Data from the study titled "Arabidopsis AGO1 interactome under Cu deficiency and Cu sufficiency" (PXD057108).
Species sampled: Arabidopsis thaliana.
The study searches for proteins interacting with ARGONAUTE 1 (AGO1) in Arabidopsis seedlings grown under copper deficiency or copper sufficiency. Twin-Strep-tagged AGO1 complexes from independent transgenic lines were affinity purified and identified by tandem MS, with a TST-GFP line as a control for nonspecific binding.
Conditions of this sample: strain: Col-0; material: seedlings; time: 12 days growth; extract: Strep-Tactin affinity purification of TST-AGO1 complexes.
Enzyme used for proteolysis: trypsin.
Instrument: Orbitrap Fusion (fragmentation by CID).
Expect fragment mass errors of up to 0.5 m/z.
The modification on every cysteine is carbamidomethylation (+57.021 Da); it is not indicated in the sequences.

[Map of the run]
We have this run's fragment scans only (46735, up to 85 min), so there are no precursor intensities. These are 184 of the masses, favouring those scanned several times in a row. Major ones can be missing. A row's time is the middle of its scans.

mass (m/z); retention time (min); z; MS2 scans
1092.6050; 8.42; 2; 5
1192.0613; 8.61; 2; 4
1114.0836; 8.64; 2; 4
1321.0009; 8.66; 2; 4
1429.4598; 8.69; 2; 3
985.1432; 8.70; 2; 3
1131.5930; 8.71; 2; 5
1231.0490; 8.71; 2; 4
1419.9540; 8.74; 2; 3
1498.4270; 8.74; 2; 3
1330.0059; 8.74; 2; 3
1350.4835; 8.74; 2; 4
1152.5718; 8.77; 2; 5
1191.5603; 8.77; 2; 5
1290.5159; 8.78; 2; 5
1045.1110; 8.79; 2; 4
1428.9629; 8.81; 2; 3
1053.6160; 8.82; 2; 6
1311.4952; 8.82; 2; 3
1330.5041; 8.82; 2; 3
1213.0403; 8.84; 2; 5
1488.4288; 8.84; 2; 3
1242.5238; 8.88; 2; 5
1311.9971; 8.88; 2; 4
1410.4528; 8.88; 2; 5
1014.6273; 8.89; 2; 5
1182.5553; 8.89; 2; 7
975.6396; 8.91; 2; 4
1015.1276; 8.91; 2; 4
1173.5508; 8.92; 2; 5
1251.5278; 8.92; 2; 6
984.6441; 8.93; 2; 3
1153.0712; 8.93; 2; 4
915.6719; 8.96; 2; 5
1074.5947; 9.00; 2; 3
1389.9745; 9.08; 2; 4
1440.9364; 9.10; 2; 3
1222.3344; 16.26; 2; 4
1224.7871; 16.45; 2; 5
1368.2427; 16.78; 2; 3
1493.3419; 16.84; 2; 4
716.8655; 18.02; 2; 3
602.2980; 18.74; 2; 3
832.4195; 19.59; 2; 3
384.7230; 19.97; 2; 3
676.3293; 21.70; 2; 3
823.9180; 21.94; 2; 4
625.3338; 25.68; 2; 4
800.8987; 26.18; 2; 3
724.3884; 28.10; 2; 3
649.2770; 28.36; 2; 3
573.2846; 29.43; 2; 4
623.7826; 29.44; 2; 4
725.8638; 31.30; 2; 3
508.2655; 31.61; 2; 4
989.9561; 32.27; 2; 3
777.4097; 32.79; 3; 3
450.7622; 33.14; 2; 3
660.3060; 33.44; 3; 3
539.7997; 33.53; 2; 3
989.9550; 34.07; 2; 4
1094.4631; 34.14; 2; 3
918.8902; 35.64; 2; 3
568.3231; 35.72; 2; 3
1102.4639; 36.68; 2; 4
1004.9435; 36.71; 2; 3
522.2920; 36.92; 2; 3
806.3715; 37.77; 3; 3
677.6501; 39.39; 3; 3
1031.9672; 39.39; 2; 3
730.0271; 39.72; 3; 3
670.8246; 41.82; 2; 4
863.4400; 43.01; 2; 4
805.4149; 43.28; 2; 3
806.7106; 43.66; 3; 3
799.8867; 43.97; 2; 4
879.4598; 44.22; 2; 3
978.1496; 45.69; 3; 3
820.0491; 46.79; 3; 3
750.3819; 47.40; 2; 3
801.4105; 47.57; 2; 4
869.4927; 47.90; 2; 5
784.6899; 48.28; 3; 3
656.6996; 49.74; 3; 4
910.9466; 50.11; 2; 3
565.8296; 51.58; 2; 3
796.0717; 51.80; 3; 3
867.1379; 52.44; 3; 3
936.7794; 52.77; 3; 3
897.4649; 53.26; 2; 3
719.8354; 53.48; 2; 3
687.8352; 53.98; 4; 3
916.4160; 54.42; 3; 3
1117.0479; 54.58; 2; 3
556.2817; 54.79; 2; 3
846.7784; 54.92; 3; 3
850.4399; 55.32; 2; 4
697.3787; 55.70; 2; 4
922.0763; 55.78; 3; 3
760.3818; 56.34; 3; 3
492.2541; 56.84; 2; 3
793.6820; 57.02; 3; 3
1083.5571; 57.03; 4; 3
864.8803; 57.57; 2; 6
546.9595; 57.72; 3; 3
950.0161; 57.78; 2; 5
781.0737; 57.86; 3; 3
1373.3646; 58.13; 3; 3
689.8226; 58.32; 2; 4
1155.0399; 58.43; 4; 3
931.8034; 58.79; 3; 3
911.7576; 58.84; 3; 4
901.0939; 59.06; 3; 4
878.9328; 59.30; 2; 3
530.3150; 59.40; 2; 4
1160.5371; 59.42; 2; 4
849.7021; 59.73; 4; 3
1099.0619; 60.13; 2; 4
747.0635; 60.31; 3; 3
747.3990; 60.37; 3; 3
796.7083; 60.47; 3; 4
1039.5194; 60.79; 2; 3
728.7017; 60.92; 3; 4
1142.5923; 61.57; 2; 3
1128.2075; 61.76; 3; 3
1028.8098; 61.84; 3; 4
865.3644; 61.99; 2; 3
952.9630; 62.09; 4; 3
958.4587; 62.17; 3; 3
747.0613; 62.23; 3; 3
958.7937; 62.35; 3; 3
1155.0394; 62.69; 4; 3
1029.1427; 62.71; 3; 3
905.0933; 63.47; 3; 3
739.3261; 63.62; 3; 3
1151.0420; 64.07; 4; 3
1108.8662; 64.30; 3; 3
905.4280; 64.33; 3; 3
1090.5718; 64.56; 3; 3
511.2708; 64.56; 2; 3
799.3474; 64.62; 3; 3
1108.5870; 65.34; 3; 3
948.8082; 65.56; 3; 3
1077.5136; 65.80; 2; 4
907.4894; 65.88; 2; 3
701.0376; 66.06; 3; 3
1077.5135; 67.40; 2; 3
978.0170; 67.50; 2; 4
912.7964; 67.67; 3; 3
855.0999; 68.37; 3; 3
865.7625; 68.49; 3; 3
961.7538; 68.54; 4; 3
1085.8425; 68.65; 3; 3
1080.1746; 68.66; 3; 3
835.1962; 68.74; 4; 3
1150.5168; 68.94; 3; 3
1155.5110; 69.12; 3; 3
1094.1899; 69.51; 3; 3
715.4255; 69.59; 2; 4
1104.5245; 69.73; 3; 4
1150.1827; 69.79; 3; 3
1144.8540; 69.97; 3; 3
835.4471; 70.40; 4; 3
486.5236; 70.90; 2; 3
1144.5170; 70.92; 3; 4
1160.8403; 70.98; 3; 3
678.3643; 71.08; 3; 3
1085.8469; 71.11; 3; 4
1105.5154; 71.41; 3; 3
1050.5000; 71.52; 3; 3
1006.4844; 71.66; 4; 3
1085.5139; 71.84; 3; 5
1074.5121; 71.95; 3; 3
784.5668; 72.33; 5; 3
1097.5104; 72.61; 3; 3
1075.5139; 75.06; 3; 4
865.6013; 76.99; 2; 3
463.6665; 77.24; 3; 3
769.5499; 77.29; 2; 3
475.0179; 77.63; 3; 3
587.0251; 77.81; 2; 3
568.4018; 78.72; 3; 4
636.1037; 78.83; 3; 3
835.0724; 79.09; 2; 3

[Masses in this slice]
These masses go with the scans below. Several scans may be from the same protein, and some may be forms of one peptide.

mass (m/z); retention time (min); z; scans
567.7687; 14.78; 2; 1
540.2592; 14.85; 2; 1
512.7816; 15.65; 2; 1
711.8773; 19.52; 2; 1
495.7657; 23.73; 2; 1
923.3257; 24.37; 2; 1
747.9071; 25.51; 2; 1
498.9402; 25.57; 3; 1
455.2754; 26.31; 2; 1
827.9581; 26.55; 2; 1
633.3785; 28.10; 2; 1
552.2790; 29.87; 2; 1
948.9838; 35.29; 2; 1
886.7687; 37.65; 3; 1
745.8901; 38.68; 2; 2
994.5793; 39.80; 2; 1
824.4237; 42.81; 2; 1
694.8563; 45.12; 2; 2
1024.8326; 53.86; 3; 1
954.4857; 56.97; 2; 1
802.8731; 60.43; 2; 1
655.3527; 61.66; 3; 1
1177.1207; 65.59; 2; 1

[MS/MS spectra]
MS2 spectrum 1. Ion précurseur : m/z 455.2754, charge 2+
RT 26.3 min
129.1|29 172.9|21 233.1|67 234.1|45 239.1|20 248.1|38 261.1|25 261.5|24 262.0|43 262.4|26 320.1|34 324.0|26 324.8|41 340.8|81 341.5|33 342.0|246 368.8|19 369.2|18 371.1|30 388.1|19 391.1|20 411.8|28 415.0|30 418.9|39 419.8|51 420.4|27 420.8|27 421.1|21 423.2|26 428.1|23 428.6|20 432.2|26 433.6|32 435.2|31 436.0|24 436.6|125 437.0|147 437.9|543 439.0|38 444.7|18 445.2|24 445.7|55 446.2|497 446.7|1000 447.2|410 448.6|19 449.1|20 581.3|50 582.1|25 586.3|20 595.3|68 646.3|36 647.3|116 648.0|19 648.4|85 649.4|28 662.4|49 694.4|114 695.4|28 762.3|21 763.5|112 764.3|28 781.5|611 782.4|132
Labelled peaks: 129.1 y1-H2O | 248.1 y2 | 446.7 precursor-H2O(2+) | 595.3 y5 | 662.4 b6 | 694.4 y6 | 695.4 y6 isotope | 763.5 b7 | 781.5 y7 | 782.4 y7 isotope
Match: KSVTFVTK, probability 0.90
Protein: Nitrilase 1 (NIT1, P32961)

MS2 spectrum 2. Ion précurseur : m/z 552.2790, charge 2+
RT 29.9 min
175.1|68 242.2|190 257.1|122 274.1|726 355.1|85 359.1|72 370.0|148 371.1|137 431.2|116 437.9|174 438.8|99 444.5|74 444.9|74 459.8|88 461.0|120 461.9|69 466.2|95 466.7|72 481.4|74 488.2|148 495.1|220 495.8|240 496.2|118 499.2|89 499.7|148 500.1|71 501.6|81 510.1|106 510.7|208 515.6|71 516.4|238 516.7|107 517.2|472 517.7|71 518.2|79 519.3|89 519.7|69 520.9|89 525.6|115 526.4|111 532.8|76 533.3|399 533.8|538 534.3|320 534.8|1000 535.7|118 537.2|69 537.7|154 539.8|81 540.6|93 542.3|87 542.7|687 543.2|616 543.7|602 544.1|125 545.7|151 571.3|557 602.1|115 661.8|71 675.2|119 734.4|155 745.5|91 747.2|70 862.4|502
Labelled peaks: 175.1 y1 | 242.2 b2 | 495.8 y8(2+) | 533.3 b4 | 543.2 precursor-H2O(2+) | 571.3 y5 | 734.4 y6 | 745.5 b6 | 862.4 y7
Match: LQQYPDSPR, probability 0.99
Protein: Protein kinase domain-containing protein (At5g57610, A0A178UE09)

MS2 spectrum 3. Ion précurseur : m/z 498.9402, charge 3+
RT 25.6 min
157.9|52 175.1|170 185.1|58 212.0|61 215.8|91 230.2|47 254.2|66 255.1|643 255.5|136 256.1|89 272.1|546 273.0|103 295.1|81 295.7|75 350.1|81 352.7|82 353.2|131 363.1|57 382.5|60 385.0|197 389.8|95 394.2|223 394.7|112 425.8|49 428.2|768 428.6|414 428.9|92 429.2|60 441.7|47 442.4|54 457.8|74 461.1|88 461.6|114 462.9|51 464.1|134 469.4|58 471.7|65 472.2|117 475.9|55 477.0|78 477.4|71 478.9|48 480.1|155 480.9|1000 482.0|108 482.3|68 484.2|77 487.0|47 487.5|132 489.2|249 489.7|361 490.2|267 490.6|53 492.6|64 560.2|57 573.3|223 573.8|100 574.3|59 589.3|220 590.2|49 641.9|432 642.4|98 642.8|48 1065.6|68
Labelled peaks: 175.1 y1 | 185.1 a2 | 215.8 y3(2+) | 350.1 b3 | 394.2 y6(2+) | 428.2 y10(3+) | 461.6 y11(3+) | 475.9 b8(2+) | 573.3 y9(2+) | 641.9 y10(2+) | 1065.6 b9
Match: LVHKDDIEDVRR, probability 0.98
Protein: Calcium-dependent protein kinase 3 (CPK3, Q42479)

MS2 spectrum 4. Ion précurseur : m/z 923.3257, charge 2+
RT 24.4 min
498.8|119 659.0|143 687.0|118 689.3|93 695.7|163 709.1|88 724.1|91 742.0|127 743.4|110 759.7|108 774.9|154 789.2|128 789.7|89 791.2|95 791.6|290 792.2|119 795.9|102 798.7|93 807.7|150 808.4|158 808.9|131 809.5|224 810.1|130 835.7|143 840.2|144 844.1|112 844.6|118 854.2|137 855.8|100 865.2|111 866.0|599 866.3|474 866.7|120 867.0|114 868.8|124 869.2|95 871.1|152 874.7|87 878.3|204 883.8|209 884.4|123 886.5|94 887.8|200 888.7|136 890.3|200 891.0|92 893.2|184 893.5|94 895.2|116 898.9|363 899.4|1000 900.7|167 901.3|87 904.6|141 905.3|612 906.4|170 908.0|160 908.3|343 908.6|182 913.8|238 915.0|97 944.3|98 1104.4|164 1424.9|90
Labelled peaks: nothing assigned
Match: no reliable match

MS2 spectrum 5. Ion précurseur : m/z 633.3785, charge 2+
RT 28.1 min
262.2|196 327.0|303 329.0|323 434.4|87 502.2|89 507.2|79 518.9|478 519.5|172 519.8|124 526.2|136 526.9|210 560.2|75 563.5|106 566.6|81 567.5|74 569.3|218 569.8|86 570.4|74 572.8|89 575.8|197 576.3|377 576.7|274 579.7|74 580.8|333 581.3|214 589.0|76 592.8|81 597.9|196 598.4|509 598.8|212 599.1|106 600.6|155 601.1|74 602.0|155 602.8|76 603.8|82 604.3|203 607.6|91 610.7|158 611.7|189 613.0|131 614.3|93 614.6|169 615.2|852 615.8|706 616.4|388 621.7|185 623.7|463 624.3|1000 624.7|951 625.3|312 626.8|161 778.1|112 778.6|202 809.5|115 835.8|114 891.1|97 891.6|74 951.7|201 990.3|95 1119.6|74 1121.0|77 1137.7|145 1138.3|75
Compared with scan 1, this peptide measures about 356.21 Da heavier. Moved by the same mass: scan 1's y2 to 604.3 (y5 here), y5 to 951.7 (y8 here), y7 to 1137.7 (y10 here).
Labelled peaks: 563.5 b5 | 569.3 y10(2+) | 604.3 y5 | 624.3 precursor-H2O(2+) | 891.6 b8 | 951.7 y8 | 1137.7 y10
Match: KSVTFVTKVEK, probability 0.99
Protein: Nitrilase 1 (NIT1, P32961)

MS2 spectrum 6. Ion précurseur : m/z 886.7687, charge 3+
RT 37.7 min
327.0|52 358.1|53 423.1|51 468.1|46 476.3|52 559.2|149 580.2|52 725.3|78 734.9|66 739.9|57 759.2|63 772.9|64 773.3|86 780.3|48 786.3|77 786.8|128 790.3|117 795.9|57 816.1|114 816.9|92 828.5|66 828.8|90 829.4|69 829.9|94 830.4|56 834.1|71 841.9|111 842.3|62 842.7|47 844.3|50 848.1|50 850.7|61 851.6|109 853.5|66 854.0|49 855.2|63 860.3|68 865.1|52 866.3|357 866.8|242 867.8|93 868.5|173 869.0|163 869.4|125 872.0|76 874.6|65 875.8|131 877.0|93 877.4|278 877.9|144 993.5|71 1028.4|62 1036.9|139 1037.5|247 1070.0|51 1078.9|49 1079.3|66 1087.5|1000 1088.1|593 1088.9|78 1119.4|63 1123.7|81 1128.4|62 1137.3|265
Labelled peaks: 580.2 y5-NH3 | 786.8 y14(2+) | 844.3 b9 | 993.5 y18(2+) | 1036.9 y19(2+) | 1087.5 b11 or y20(2+) | 1137.3 y21(2+)
Match: TGNLVTSGNKDNNASSFTRPTSSFR, probability 0.90
Protein: Rho-N domain-containing protein 1, chloroplastic (RHON1, Q94K75)

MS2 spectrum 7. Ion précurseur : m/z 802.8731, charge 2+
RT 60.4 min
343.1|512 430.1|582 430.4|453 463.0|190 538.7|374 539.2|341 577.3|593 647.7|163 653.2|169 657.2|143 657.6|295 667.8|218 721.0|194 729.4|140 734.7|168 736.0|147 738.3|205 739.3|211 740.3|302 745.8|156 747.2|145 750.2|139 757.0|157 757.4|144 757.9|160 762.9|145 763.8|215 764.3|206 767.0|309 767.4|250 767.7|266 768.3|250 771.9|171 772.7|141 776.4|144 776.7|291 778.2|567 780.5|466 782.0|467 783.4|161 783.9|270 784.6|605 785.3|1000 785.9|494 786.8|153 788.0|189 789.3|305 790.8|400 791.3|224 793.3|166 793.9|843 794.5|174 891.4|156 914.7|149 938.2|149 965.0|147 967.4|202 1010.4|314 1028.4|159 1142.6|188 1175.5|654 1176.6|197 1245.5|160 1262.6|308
Labelled peaks: 343.1 y3 | 430.1 y4 | 463.0 b4 | 577.3 y5 or b5 | 653.2 y11(2+) | 738.3 y13(2+) | 740.3 y6 | 778.2 b7 | 793.9 precursor-H2O(2+) | 1028.4 y9 or b9 | 1142.6 y10 | 1175.5 b10 | 1176.6 b10 isotope | 1245.5 b11-NH3 | 1262.6 b11
Match: [+42.0106]-SGLYNNSSYFSPAR, probability 0.99
Protein: KH domain-containing protein At2g38610 (At2g38610, Q9ZVI3)

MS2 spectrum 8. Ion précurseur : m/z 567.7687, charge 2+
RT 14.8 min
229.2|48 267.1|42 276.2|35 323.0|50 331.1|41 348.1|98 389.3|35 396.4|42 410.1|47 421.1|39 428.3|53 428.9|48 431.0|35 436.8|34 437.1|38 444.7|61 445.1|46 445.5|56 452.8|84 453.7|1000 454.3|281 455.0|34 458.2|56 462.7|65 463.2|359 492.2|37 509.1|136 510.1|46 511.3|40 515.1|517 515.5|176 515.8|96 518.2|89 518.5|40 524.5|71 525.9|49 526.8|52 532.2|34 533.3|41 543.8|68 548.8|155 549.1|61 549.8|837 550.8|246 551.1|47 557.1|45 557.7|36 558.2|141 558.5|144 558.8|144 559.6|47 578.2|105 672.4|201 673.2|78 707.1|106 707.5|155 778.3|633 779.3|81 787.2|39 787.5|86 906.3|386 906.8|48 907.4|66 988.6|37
Labelled peaks: 229.2 b2 | 331.1 y3-NH3 | 348.1 y3 | 410.1 b4-H2O | 428.3 b4 | 453.7 y8(2+) | 463.2 y4 | 518.2 y9(2+) | 557.1 b5 | 558.5 precursor-H2O(2+) | 578.2 y5 | 672.4 b6 | 673.2 b6 isotope | 707.5 y6 | 778.3 y7 | 779.3 y7 isotope | 787.5 b7 | 906.3 y8
Match: VEKAEDDSNK, probability 0.99
Protein: Nitrilase 1 (NIT1, P32961) (or a close relative)

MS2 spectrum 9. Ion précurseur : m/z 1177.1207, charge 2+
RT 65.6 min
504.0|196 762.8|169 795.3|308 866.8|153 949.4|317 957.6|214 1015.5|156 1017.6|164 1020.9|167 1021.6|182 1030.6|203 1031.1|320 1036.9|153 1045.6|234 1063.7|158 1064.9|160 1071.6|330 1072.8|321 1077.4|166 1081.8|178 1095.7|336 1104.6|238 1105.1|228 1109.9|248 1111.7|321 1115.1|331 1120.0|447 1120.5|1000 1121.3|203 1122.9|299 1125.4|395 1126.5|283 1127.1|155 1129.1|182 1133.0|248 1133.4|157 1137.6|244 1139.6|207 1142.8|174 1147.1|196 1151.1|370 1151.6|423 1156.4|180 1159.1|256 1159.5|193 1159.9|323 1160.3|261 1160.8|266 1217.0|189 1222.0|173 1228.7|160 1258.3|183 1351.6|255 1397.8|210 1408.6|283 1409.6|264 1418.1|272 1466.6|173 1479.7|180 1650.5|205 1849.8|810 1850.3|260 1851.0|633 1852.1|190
Labelled peaks: 504.0 y4 | 957.6 y8 | 1030.6 b21(2+) | 1125.4 y10 | 1126.5 y10 isotope | 1228.7 b13 | 1351.6 y12 | 1408.6 y13 | 1409.6 y13 isotope | 1479.7 y14 | 1849.8 b19
Match: TIVSVGETSAGPEPAKPDLPIFQ, probability 0.90
Protein: Probable pyridoxal 5'-phosphate synthase subunit PDX2 (PDX2, Q8LAD0)

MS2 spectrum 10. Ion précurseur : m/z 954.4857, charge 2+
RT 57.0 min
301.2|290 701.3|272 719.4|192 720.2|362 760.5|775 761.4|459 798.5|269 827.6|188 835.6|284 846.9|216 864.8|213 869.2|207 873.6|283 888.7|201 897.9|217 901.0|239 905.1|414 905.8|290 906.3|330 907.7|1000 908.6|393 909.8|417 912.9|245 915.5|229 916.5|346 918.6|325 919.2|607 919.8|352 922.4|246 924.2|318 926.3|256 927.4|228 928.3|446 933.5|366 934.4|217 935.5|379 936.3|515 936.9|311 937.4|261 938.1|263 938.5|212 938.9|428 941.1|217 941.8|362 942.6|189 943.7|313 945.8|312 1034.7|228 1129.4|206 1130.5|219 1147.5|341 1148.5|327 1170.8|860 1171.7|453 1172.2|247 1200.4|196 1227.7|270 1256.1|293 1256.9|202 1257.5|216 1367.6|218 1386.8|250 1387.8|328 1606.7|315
Labelled peaks: 301.2 y3 | 719.4 b7-H2O | 720.2 b7-NH3 | 760.5 y7 | 761.4 y7 isotope | 873.6 y8 | 918.6 y17(2+) | 945.8 precursor-NH3(2+) | 1034.7 b10 | 1130.5 b11-NH3 | 1147.5 b11 | 1170.8 y11 | 1171.7 y11 isotope | 1227.7 b12-NH3 | 1386.8 y13 | 1606.7 b15
Match: ASNTFSEPLSLPQAYPGK selected as M+1, probability 0.90
Protein: Auxin response factor 8 (ARF8, Q9FGV1)

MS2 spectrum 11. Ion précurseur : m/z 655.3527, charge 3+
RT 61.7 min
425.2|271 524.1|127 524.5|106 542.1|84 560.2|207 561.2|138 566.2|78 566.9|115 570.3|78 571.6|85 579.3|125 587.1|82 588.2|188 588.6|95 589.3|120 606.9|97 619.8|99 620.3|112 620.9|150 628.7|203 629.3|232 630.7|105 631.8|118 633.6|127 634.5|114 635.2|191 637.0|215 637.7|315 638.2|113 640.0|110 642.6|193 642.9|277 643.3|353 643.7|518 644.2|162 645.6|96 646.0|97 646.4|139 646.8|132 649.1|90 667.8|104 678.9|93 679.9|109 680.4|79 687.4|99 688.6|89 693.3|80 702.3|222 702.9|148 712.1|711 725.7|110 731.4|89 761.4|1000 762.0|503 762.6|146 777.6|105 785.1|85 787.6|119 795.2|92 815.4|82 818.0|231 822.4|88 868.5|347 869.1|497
Labelled peaks: 566.2 y11-H2O(2+) | 649.1 y12(2+) | 761.4 y15(2+) | 815.4 b8 | 818.0 y16(2+) | 822.4 y8 | 868.5 y17(2+)
Match: VETLPAGFLTIASGLMDTK, probability 0.90
Protein: Phosphatidylinositol 4-kinase alpha 1 (PI4KA1, Q9SXA1)

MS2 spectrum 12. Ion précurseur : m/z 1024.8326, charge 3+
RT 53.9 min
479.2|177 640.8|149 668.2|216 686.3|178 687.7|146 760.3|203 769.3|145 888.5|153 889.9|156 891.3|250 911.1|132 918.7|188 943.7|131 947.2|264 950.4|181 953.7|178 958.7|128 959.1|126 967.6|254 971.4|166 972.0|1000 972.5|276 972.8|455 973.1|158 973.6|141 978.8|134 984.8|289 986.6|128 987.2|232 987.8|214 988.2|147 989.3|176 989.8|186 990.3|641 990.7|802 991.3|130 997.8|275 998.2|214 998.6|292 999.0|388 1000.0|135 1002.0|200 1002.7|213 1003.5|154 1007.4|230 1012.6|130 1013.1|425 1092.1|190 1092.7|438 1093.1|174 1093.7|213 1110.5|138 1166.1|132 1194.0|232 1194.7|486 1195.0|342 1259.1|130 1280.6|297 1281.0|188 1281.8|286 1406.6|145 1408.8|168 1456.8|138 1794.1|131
Labelled peaks: 479.2 y4 | 686.3 b6 | 769.3 y13(2+) or b14(2+) | 889.9 y15(2+) | 953.7 y16(2+) | 1110.5 y19(2+) | 1194.0 y21(2+) | 1280.6 y11 | 1408.8 y12
Match: QEVSNQPAGQQQQLQQPDQNAYLNAFK, probability 0.90
Protein: Auxin response factor 8 (ARF8, Q9FGV1)

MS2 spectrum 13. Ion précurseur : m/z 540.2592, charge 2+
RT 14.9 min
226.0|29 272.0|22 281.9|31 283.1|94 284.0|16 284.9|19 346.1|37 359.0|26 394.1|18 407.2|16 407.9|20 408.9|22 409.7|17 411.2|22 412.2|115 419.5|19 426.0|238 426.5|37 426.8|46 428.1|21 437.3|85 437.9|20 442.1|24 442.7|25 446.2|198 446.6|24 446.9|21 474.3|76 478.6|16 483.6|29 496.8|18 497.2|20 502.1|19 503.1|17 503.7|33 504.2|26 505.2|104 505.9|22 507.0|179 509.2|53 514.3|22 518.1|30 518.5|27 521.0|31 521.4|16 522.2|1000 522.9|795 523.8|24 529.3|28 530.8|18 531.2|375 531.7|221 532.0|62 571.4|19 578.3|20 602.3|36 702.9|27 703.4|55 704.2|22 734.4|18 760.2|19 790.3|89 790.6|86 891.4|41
Labelled peaks: 272.0 b3-H2O | 346.1 y3 | 359.0 b4-H2O | 437.3 y8-H2O(2+) | 446.2 y8(2+) | 474.3 y4 | 531.2 precursor-H2O(2+) | 602.3 y5 | 703.4 y6 | 704.2 y6 isotope | 790.3 y7 | 891.4 y8
Match: STTSTQQNGR, probability 0.99
Protein: Calcium-dependent protein kinase 3 (CPK3, Q42479)

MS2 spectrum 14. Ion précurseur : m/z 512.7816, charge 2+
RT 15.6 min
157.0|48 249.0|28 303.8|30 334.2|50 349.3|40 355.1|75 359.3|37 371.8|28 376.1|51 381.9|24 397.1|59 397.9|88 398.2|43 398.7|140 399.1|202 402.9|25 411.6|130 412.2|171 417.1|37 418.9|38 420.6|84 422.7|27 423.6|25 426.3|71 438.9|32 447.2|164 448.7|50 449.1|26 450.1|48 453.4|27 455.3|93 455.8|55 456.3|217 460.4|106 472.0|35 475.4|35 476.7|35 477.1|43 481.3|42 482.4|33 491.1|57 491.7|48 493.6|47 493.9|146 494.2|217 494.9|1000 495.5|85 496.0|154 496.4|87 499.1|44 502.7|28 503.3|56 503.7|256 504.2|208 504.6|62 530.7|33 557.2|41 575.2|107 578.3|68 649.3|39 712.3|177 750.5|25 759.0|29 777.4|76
Labelled peaks: 376.1 y3 | 447.2 y4 | 450.1 b4 | 456.3 y8(2+) | 503.7 precursor-H2O(2+) | 575.2 y5 | 578.3 b5 | 649.3 b6 | 712.3 y6 | 777.4 b7
Match: LAQHQAQTK, probability 0.99
Protein: hypothetical protein (AT9943_LOCUS9955, A0A7G2ELM8)

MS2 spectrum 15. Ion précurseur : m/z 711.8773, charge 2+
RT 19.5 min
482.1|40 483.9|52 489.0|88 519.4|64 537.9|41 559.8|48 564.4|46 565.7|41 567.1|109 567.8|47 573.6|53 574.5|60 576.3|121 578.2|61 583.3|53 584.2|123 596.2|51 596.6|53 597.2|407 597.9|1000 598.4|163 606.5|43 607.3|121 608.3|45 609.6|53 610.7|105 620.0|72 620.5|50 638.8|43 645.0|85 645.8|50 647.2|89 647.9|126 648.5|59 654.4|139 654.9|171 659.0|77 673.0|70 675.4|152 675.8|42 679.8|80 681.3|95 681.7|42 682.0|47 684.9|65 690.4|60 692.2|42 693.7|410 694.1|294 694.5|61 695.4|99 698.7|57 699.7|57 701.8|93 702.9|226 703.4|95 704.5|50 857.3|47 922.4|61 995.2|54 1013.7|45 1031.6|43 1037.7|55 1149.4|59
Labelled peaks: 576.3 y11(2+) | 702.9 precursor-H2O(2+) | 922.4 y9-H2O | 1031.6 b10
Match: ALSNPSARPHTGSK, probability 0.90
Protein: Eukaryotic translation initiation factor 3 subunit D (At5g44320, Q9FKV6)

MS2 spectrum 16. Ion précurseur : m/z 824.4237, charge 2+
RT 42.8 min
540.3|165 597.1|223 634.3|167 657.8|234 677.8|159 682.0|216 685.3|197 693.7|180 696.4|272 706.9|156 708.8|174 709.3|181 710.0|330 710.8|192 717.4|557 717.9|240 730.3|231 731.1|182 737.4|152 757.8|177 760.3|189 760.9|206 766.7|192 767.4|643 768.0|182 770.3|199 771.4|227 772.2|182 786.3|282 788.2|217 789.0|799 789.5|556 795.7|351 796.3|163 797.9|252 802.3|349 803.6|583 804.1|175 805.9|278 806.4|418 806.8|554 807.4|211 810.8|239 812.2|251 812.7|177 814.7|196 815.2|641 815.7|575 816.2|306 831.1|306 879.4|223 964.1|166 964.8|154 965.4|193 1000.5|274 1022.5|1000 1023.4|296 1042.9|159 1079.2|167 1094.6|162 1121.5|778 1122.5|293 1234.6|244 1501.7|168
Labelled peaks: 634.3 y5 | 682.0 y12(2+) | 717.4 y13(2+) | 770.3 b8 | 815.2 precursor-H2O(2+) | 965.4 y8 | 1022.5 y9 | 1023.4 y9 isotope | 1121.5 y10 | 1122.5 y10 isotope | 1234.6 y11 | 1501.7 b14
Match: TLAQIVGSEDEARMK, probability 0.99
Protein: Multiple organellar RNA editing factor 8, chloroplastic/mitochondrial (MORF8, Q9LKA5)

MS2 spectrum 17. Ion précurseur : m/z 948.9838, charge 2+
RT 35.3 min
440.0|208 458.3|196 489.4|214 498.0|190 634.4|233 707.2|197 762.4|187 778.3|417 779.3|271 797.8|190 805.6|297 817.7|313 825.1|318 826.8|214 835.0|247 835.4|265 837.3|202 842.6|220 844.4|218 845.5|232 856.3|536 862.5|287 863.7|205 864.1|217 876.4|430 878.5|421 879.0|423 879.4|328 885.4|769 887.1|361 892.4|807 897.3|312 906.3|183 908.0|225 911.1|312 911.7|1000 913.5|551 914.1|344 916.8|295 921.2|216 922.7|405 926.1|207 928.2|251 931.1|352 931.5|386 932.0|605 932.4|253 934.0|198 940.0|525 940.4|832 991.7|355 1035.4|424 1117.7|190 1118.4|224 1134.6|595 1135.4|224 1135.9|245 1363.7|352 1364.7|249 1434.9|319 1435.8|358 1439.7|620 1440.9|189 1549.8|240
Against scan 8, the neutral mass is about 762.43 Da heavier. The peaks in common include that scan's y6 and y7. Moved by the same mass: that scan's b2 to 991.7 (b9 here), b6 to 1434.9 (b13 here), b7 to 1549.8 (b14 here).
Labelled peaks: 707.2 y6 | 778.3 y7 | 779.3 y7 isotope | 805.6 y14(2+) | 845.5 b8-NH3 | 856.3 y15(2+) | 862.5 b8 | 863.7 b8 isotope | 940.4 precursor-H2O(2+) | 991.7 b9 | 1035.4 y9 | 1134.6 y10 | 1363.7 y12 | 1364.7 y12 isotope | 1434.9 b13 | 1435.8 b13 isotope | 1549.8 b14
Match: SVTFVTKVEKAEDDSNK, probability 0.99
Protein: Nitrilase 1 (NIT1, P32961)

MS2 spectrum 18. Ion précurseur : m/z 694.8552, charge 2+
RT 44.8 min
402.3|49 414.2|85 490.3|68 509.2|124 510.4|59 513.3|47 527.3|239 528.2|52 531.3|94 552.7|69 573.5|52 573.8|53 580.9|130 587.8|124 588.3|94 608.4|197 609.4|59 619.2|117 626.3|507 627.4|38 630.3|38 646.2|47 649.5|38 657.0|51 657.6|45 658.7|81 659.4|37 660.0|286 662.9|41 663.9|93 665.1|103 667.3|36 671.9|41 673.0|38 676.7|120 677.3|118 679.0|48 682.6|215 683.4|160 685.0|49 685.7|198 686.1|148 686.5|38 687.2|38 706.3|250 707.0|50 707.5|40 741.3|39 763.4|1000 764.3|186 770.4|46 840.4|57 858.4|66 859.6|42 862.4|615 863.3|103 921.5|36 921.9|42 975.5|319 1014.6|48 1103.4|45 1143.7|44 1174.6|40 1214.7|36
Against scan 16, the neutral mass is about 259.14 Da lighter. Shared peaks include that scan's b8. Shifted by that mass, divided by the ion's charge: scan 16's y8 to 706.3 (y6 here), y9 to 763.4 (y7 here), y10 to 862.4 (y8 here), y11 to 975.5 (y9 here), y13(2+) to 587.8 (y11(2+) here).
Labelled peaks: 414.2 b4 | 490.3 y4 | 509.2 b5-H2O | 527.3 b5 | 528.2 b5 isotope | 587.8 y11(2+) | 608.4 b6-H2O | 619.2 y5 | 626.3 b6 | 627.4 b6 isotope | 685.7 precursor-H2O(2+) | 706.3 y6 | 763.4 y7 | 764.3 y7 isotope | 770.4 b8 | 862.4 y8 | 863.3 y8 isotope | 975.5 y9 | 1014.6 b10 | 1143.7 b11 | 1174.6 y11 | 1214.7 b12
Match: TLAQIVGSEDEAR, probability 0.99
Protein: Multiple organellar RNA editing factor 8, chloroplastic/mitochondrial (MORF8, Q9LKA5)

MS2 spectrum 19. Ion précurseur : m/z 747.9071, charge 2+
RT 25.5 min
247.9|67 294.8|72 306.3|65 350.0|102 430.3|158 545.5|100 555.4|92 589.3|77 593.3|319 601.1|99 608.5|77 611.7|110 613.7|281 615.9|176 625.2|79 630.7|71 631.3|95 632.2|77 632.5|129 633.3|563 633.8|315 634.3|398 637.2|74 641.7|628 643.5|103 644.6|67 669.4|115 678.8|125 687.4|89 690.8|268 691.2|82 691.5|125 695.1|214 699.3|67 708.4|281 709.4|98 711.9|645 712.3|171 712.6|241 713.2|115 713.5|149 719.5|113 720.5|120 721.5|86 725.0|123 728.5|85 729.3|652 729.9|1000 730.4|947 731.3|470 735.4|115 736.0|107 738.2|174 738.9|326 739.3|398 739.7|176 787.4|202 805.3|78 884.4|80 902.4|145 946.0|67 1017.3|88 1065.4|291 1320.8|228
Labelled peaks: 430.3 y3 | 593.3 b5 | 641.7 y10(2+) | 691.5 y11(2+) | 708.4 b6 | 709.4 b6 isotope | 739.3 precursor-H2O(2+) | 787.4 y6 | 884.4 y7-H2O | 902.4 y7 | 1017.3 y8 | 1065.4 b9 | 1320.8 b11
Match: LVHKDDIEDVRR, probability 0.99
Protein: Calcium-dependent protein kinase 3 (CPK3, Q42479)

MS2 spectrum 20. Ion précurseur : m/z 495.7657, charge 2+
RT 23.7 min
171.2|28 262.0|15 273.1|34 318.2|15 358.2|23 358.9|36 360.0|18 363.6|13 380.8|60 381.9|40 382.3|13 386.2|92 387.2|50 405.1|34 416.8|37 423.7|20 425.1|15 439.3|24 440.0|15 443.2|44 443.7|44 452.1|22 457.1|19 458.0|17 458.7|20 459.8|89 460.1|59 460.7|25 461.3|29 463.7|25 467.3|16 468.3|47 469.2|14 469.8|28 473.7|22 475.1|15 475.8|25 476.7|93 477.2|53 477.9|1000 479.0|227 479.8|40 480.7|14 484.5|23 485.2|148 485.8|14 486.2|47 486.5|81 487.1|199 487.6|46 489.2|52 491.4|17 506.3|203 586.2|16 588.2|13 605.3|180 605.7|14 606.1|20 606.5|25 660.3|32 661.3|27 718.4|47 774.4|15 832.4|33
Labelled peaks: 273.1 b3 | 358.2 a4 | 386.2 b4 | 405.1 y4 | 416.8 y8(2+) | 468.3 b5-NH3 | 469.2 b5-NH3 isotope | 485.2 b5 | 487.1 precursor-H2O(2+) | 489.2 y5-NH3 | 506.3 y5 | 605.3 y6 | 718.4 y7 | 832.4 y8
Match: TGNLVTSGNK, probability 0.99
Protein: Rho-N domain-containing protein 1, chloroplastic (RHON1, Q94K75)

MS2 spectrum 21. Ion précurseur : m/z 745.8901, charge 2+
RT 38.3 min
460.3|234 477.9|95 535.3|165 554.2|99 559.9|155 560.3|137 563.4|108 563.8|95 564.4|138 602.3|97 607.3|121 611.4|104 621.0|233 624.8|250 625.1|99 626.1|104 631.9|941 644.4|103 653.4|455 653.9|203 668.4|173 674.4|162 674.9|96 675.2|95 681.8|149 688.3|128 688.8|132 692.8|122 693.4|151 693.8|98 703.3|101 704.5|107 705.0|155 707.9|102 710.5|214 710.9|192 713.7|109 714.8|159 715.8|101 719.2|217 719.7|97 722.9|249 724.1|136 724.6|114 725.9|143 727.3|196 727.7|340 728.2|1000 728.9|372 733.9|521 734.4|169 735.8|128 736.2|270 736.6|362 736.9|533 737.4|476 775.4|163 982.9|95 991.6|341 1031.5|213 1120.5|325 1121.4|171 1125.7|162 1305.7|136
Labelled peaks: 460.3 y4 | 624.8 y11(2+) | 653.4 y12(2+) | 674.4 y6 | 736.9 precursor-H2O(2+) | 775.4 y7 | 991.6 y9 | 1031.5 b10 | 1120.5 y10 | 1121.4 y10 isotope | 1305.7 y12
Match: GQGKESETVDSLLK, probability 0.99
Protein: Rho-N domain-containing protein 1, chloroplastic (RHON1, Q94K75)

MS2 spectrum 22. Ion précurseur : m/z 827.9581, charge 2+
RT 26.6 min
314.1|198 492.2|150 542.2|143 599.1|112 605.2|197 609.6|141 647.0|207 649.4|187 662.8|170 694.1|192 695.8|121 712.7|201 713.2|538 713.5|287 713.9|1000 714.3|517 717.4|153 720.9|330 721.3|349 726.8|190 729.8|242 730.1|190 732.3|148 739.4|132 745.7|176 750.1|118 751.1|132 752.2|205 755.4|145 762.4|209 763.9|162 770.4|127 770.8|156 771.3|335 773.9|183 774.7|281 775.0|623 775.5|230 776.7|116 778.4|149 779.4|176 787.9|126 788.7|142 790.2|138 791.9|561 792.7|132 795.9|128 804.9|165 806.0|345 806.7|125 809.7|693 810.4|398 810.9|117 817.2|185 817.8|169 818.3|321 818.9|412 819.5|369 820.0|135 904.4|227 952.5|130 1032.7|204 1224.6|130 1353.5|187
Labelled peaks: 314.1 b3-H2O | 605.2 b5-H2O | 790.2 y8 or b7-H2O | 818.9 precursor-H2O(2+) | 904.4 y10 | 952.5 b9 | 1032.7 y11
Match: TTEKYKGGSSTLVVGK, probability 0.90
Protein: Protein EXORDIUM-like 2 (EXL2, Q9FE06)

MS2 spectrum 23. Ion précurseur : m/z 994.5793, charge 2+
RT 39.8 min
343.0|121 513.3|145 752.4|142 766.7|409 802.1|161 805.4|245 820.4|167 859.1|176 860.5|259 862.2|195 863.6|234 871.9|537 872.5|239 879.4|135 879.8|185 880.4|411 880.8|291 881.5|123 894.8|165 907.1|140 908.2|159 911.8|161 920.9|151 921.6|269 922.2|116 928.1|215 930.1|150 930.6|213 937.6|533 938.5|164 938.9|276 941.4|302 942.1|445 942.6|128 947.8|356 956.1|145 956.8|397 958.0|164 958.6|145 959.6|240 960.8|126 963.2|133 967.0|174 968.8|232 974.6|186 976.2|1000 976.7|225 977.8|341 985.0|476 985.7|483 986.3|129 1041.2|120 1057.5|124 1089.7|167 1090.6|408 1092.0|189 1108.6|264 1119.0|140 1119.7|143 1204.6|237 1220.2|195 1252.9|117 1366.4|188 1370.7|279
Labelled peaks: nothing assigned
Match: unknown

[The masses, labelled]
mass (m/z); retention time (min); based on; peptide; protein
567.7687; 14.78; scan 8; VEKAEDDSNK; NIT1 (or a close relative)
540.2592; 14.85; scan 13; STTSTQQNGR; CPK3
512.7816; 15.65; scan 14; LAQHQAQTK; hypothetical protein (A0A7G2ELM8)
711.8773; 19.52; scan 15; ALSNPSARPHTGSK; Eukaryotic translation initiation factor 3 subunit D (Q9FKV6)
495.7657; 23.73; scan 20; TGNLVTSGNK; RHON1
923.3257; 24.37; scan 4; unknown; -
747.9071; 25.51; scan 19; LVHKDDIEDVRR; CPK3
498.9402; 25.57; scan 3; LVHKDDIEDVRR; CPK3
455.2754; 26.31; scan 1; KSVTFVTK; NIT1
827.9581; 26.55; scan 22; TTEKYKGGSSTLVVGK; EXL2
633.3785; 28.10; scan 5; KSVTFVTKVEK; NIT1
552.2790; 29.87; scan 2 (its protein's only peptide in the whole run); LQQYPDSPR; Protein kinase domain-containing protein (A0A178UE09) (rests on one peptide)
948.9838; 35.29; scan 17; SVTFVTKVEKAEDDSNK; NIT1
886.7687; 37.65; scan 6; TGNLVTSGNKDNNASSFTRPTSSFR; RHON1
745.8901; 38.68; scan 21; GQGKESETVDSLLK; RHON1
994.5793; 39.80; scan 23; unknown; -
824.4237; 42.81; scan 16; TLAQIVGSEDEARMK; MORF8
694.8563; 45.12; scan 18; TLAQIVGSEDEAR; MORF8
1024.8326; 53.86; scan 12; QEVSNQPAGQQQQLQQPDQNAYLNAFK; ARF8
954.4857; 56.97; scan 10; ASNTFSEPLSLPQAYPGK selected as M+1; ARF8
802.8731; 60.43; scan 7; [+42.0106]-SGLYNNSSYFSPAR; At2g38610
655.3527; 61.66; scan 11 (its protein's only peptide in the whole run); VETLPAGFLTIASGLMDTK; PI4KA1 (rests on one peptide)
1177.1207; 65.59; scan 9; TIVSVGETSAGPEPAKPDLPIFQ; PDX2

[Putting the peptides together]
- Scans 1, 5, 8 and 17: 4 peptides of Nitrilase 1 (NIT1, P32961). These scans cover residues 329-346 of its 346 residues. 1 of the peptides could also come from a close relative.
- Scans 3, 13 and 19: 2 peptides of Calcium-dependent protein kinase 3 (CPK3, Q42479). These scans cover residues 56-65 and 114-125 of its 529 residues.
- Scans 6, 20 and 21: 3 peptides of Rho-N domain-containing protein 1, chloroplastic (RHON1, Q94K75). These scans cover residues 163-176 and 210-234 of its 401 residues.
- Scans 10 and 12: 2 peptides of Auxin response factor 8 (ARF8, Q9FGV1). These scans cover residues 513-539 and 608-625 of its 811 residues.
- Scans 16 and 18: 2 peptides of Multiple organellar RNA editing factor 8, chloroplastic/mitochondrial (MORF8, Q9LKA5). These scans cover residues 123-137 of its 395 residues.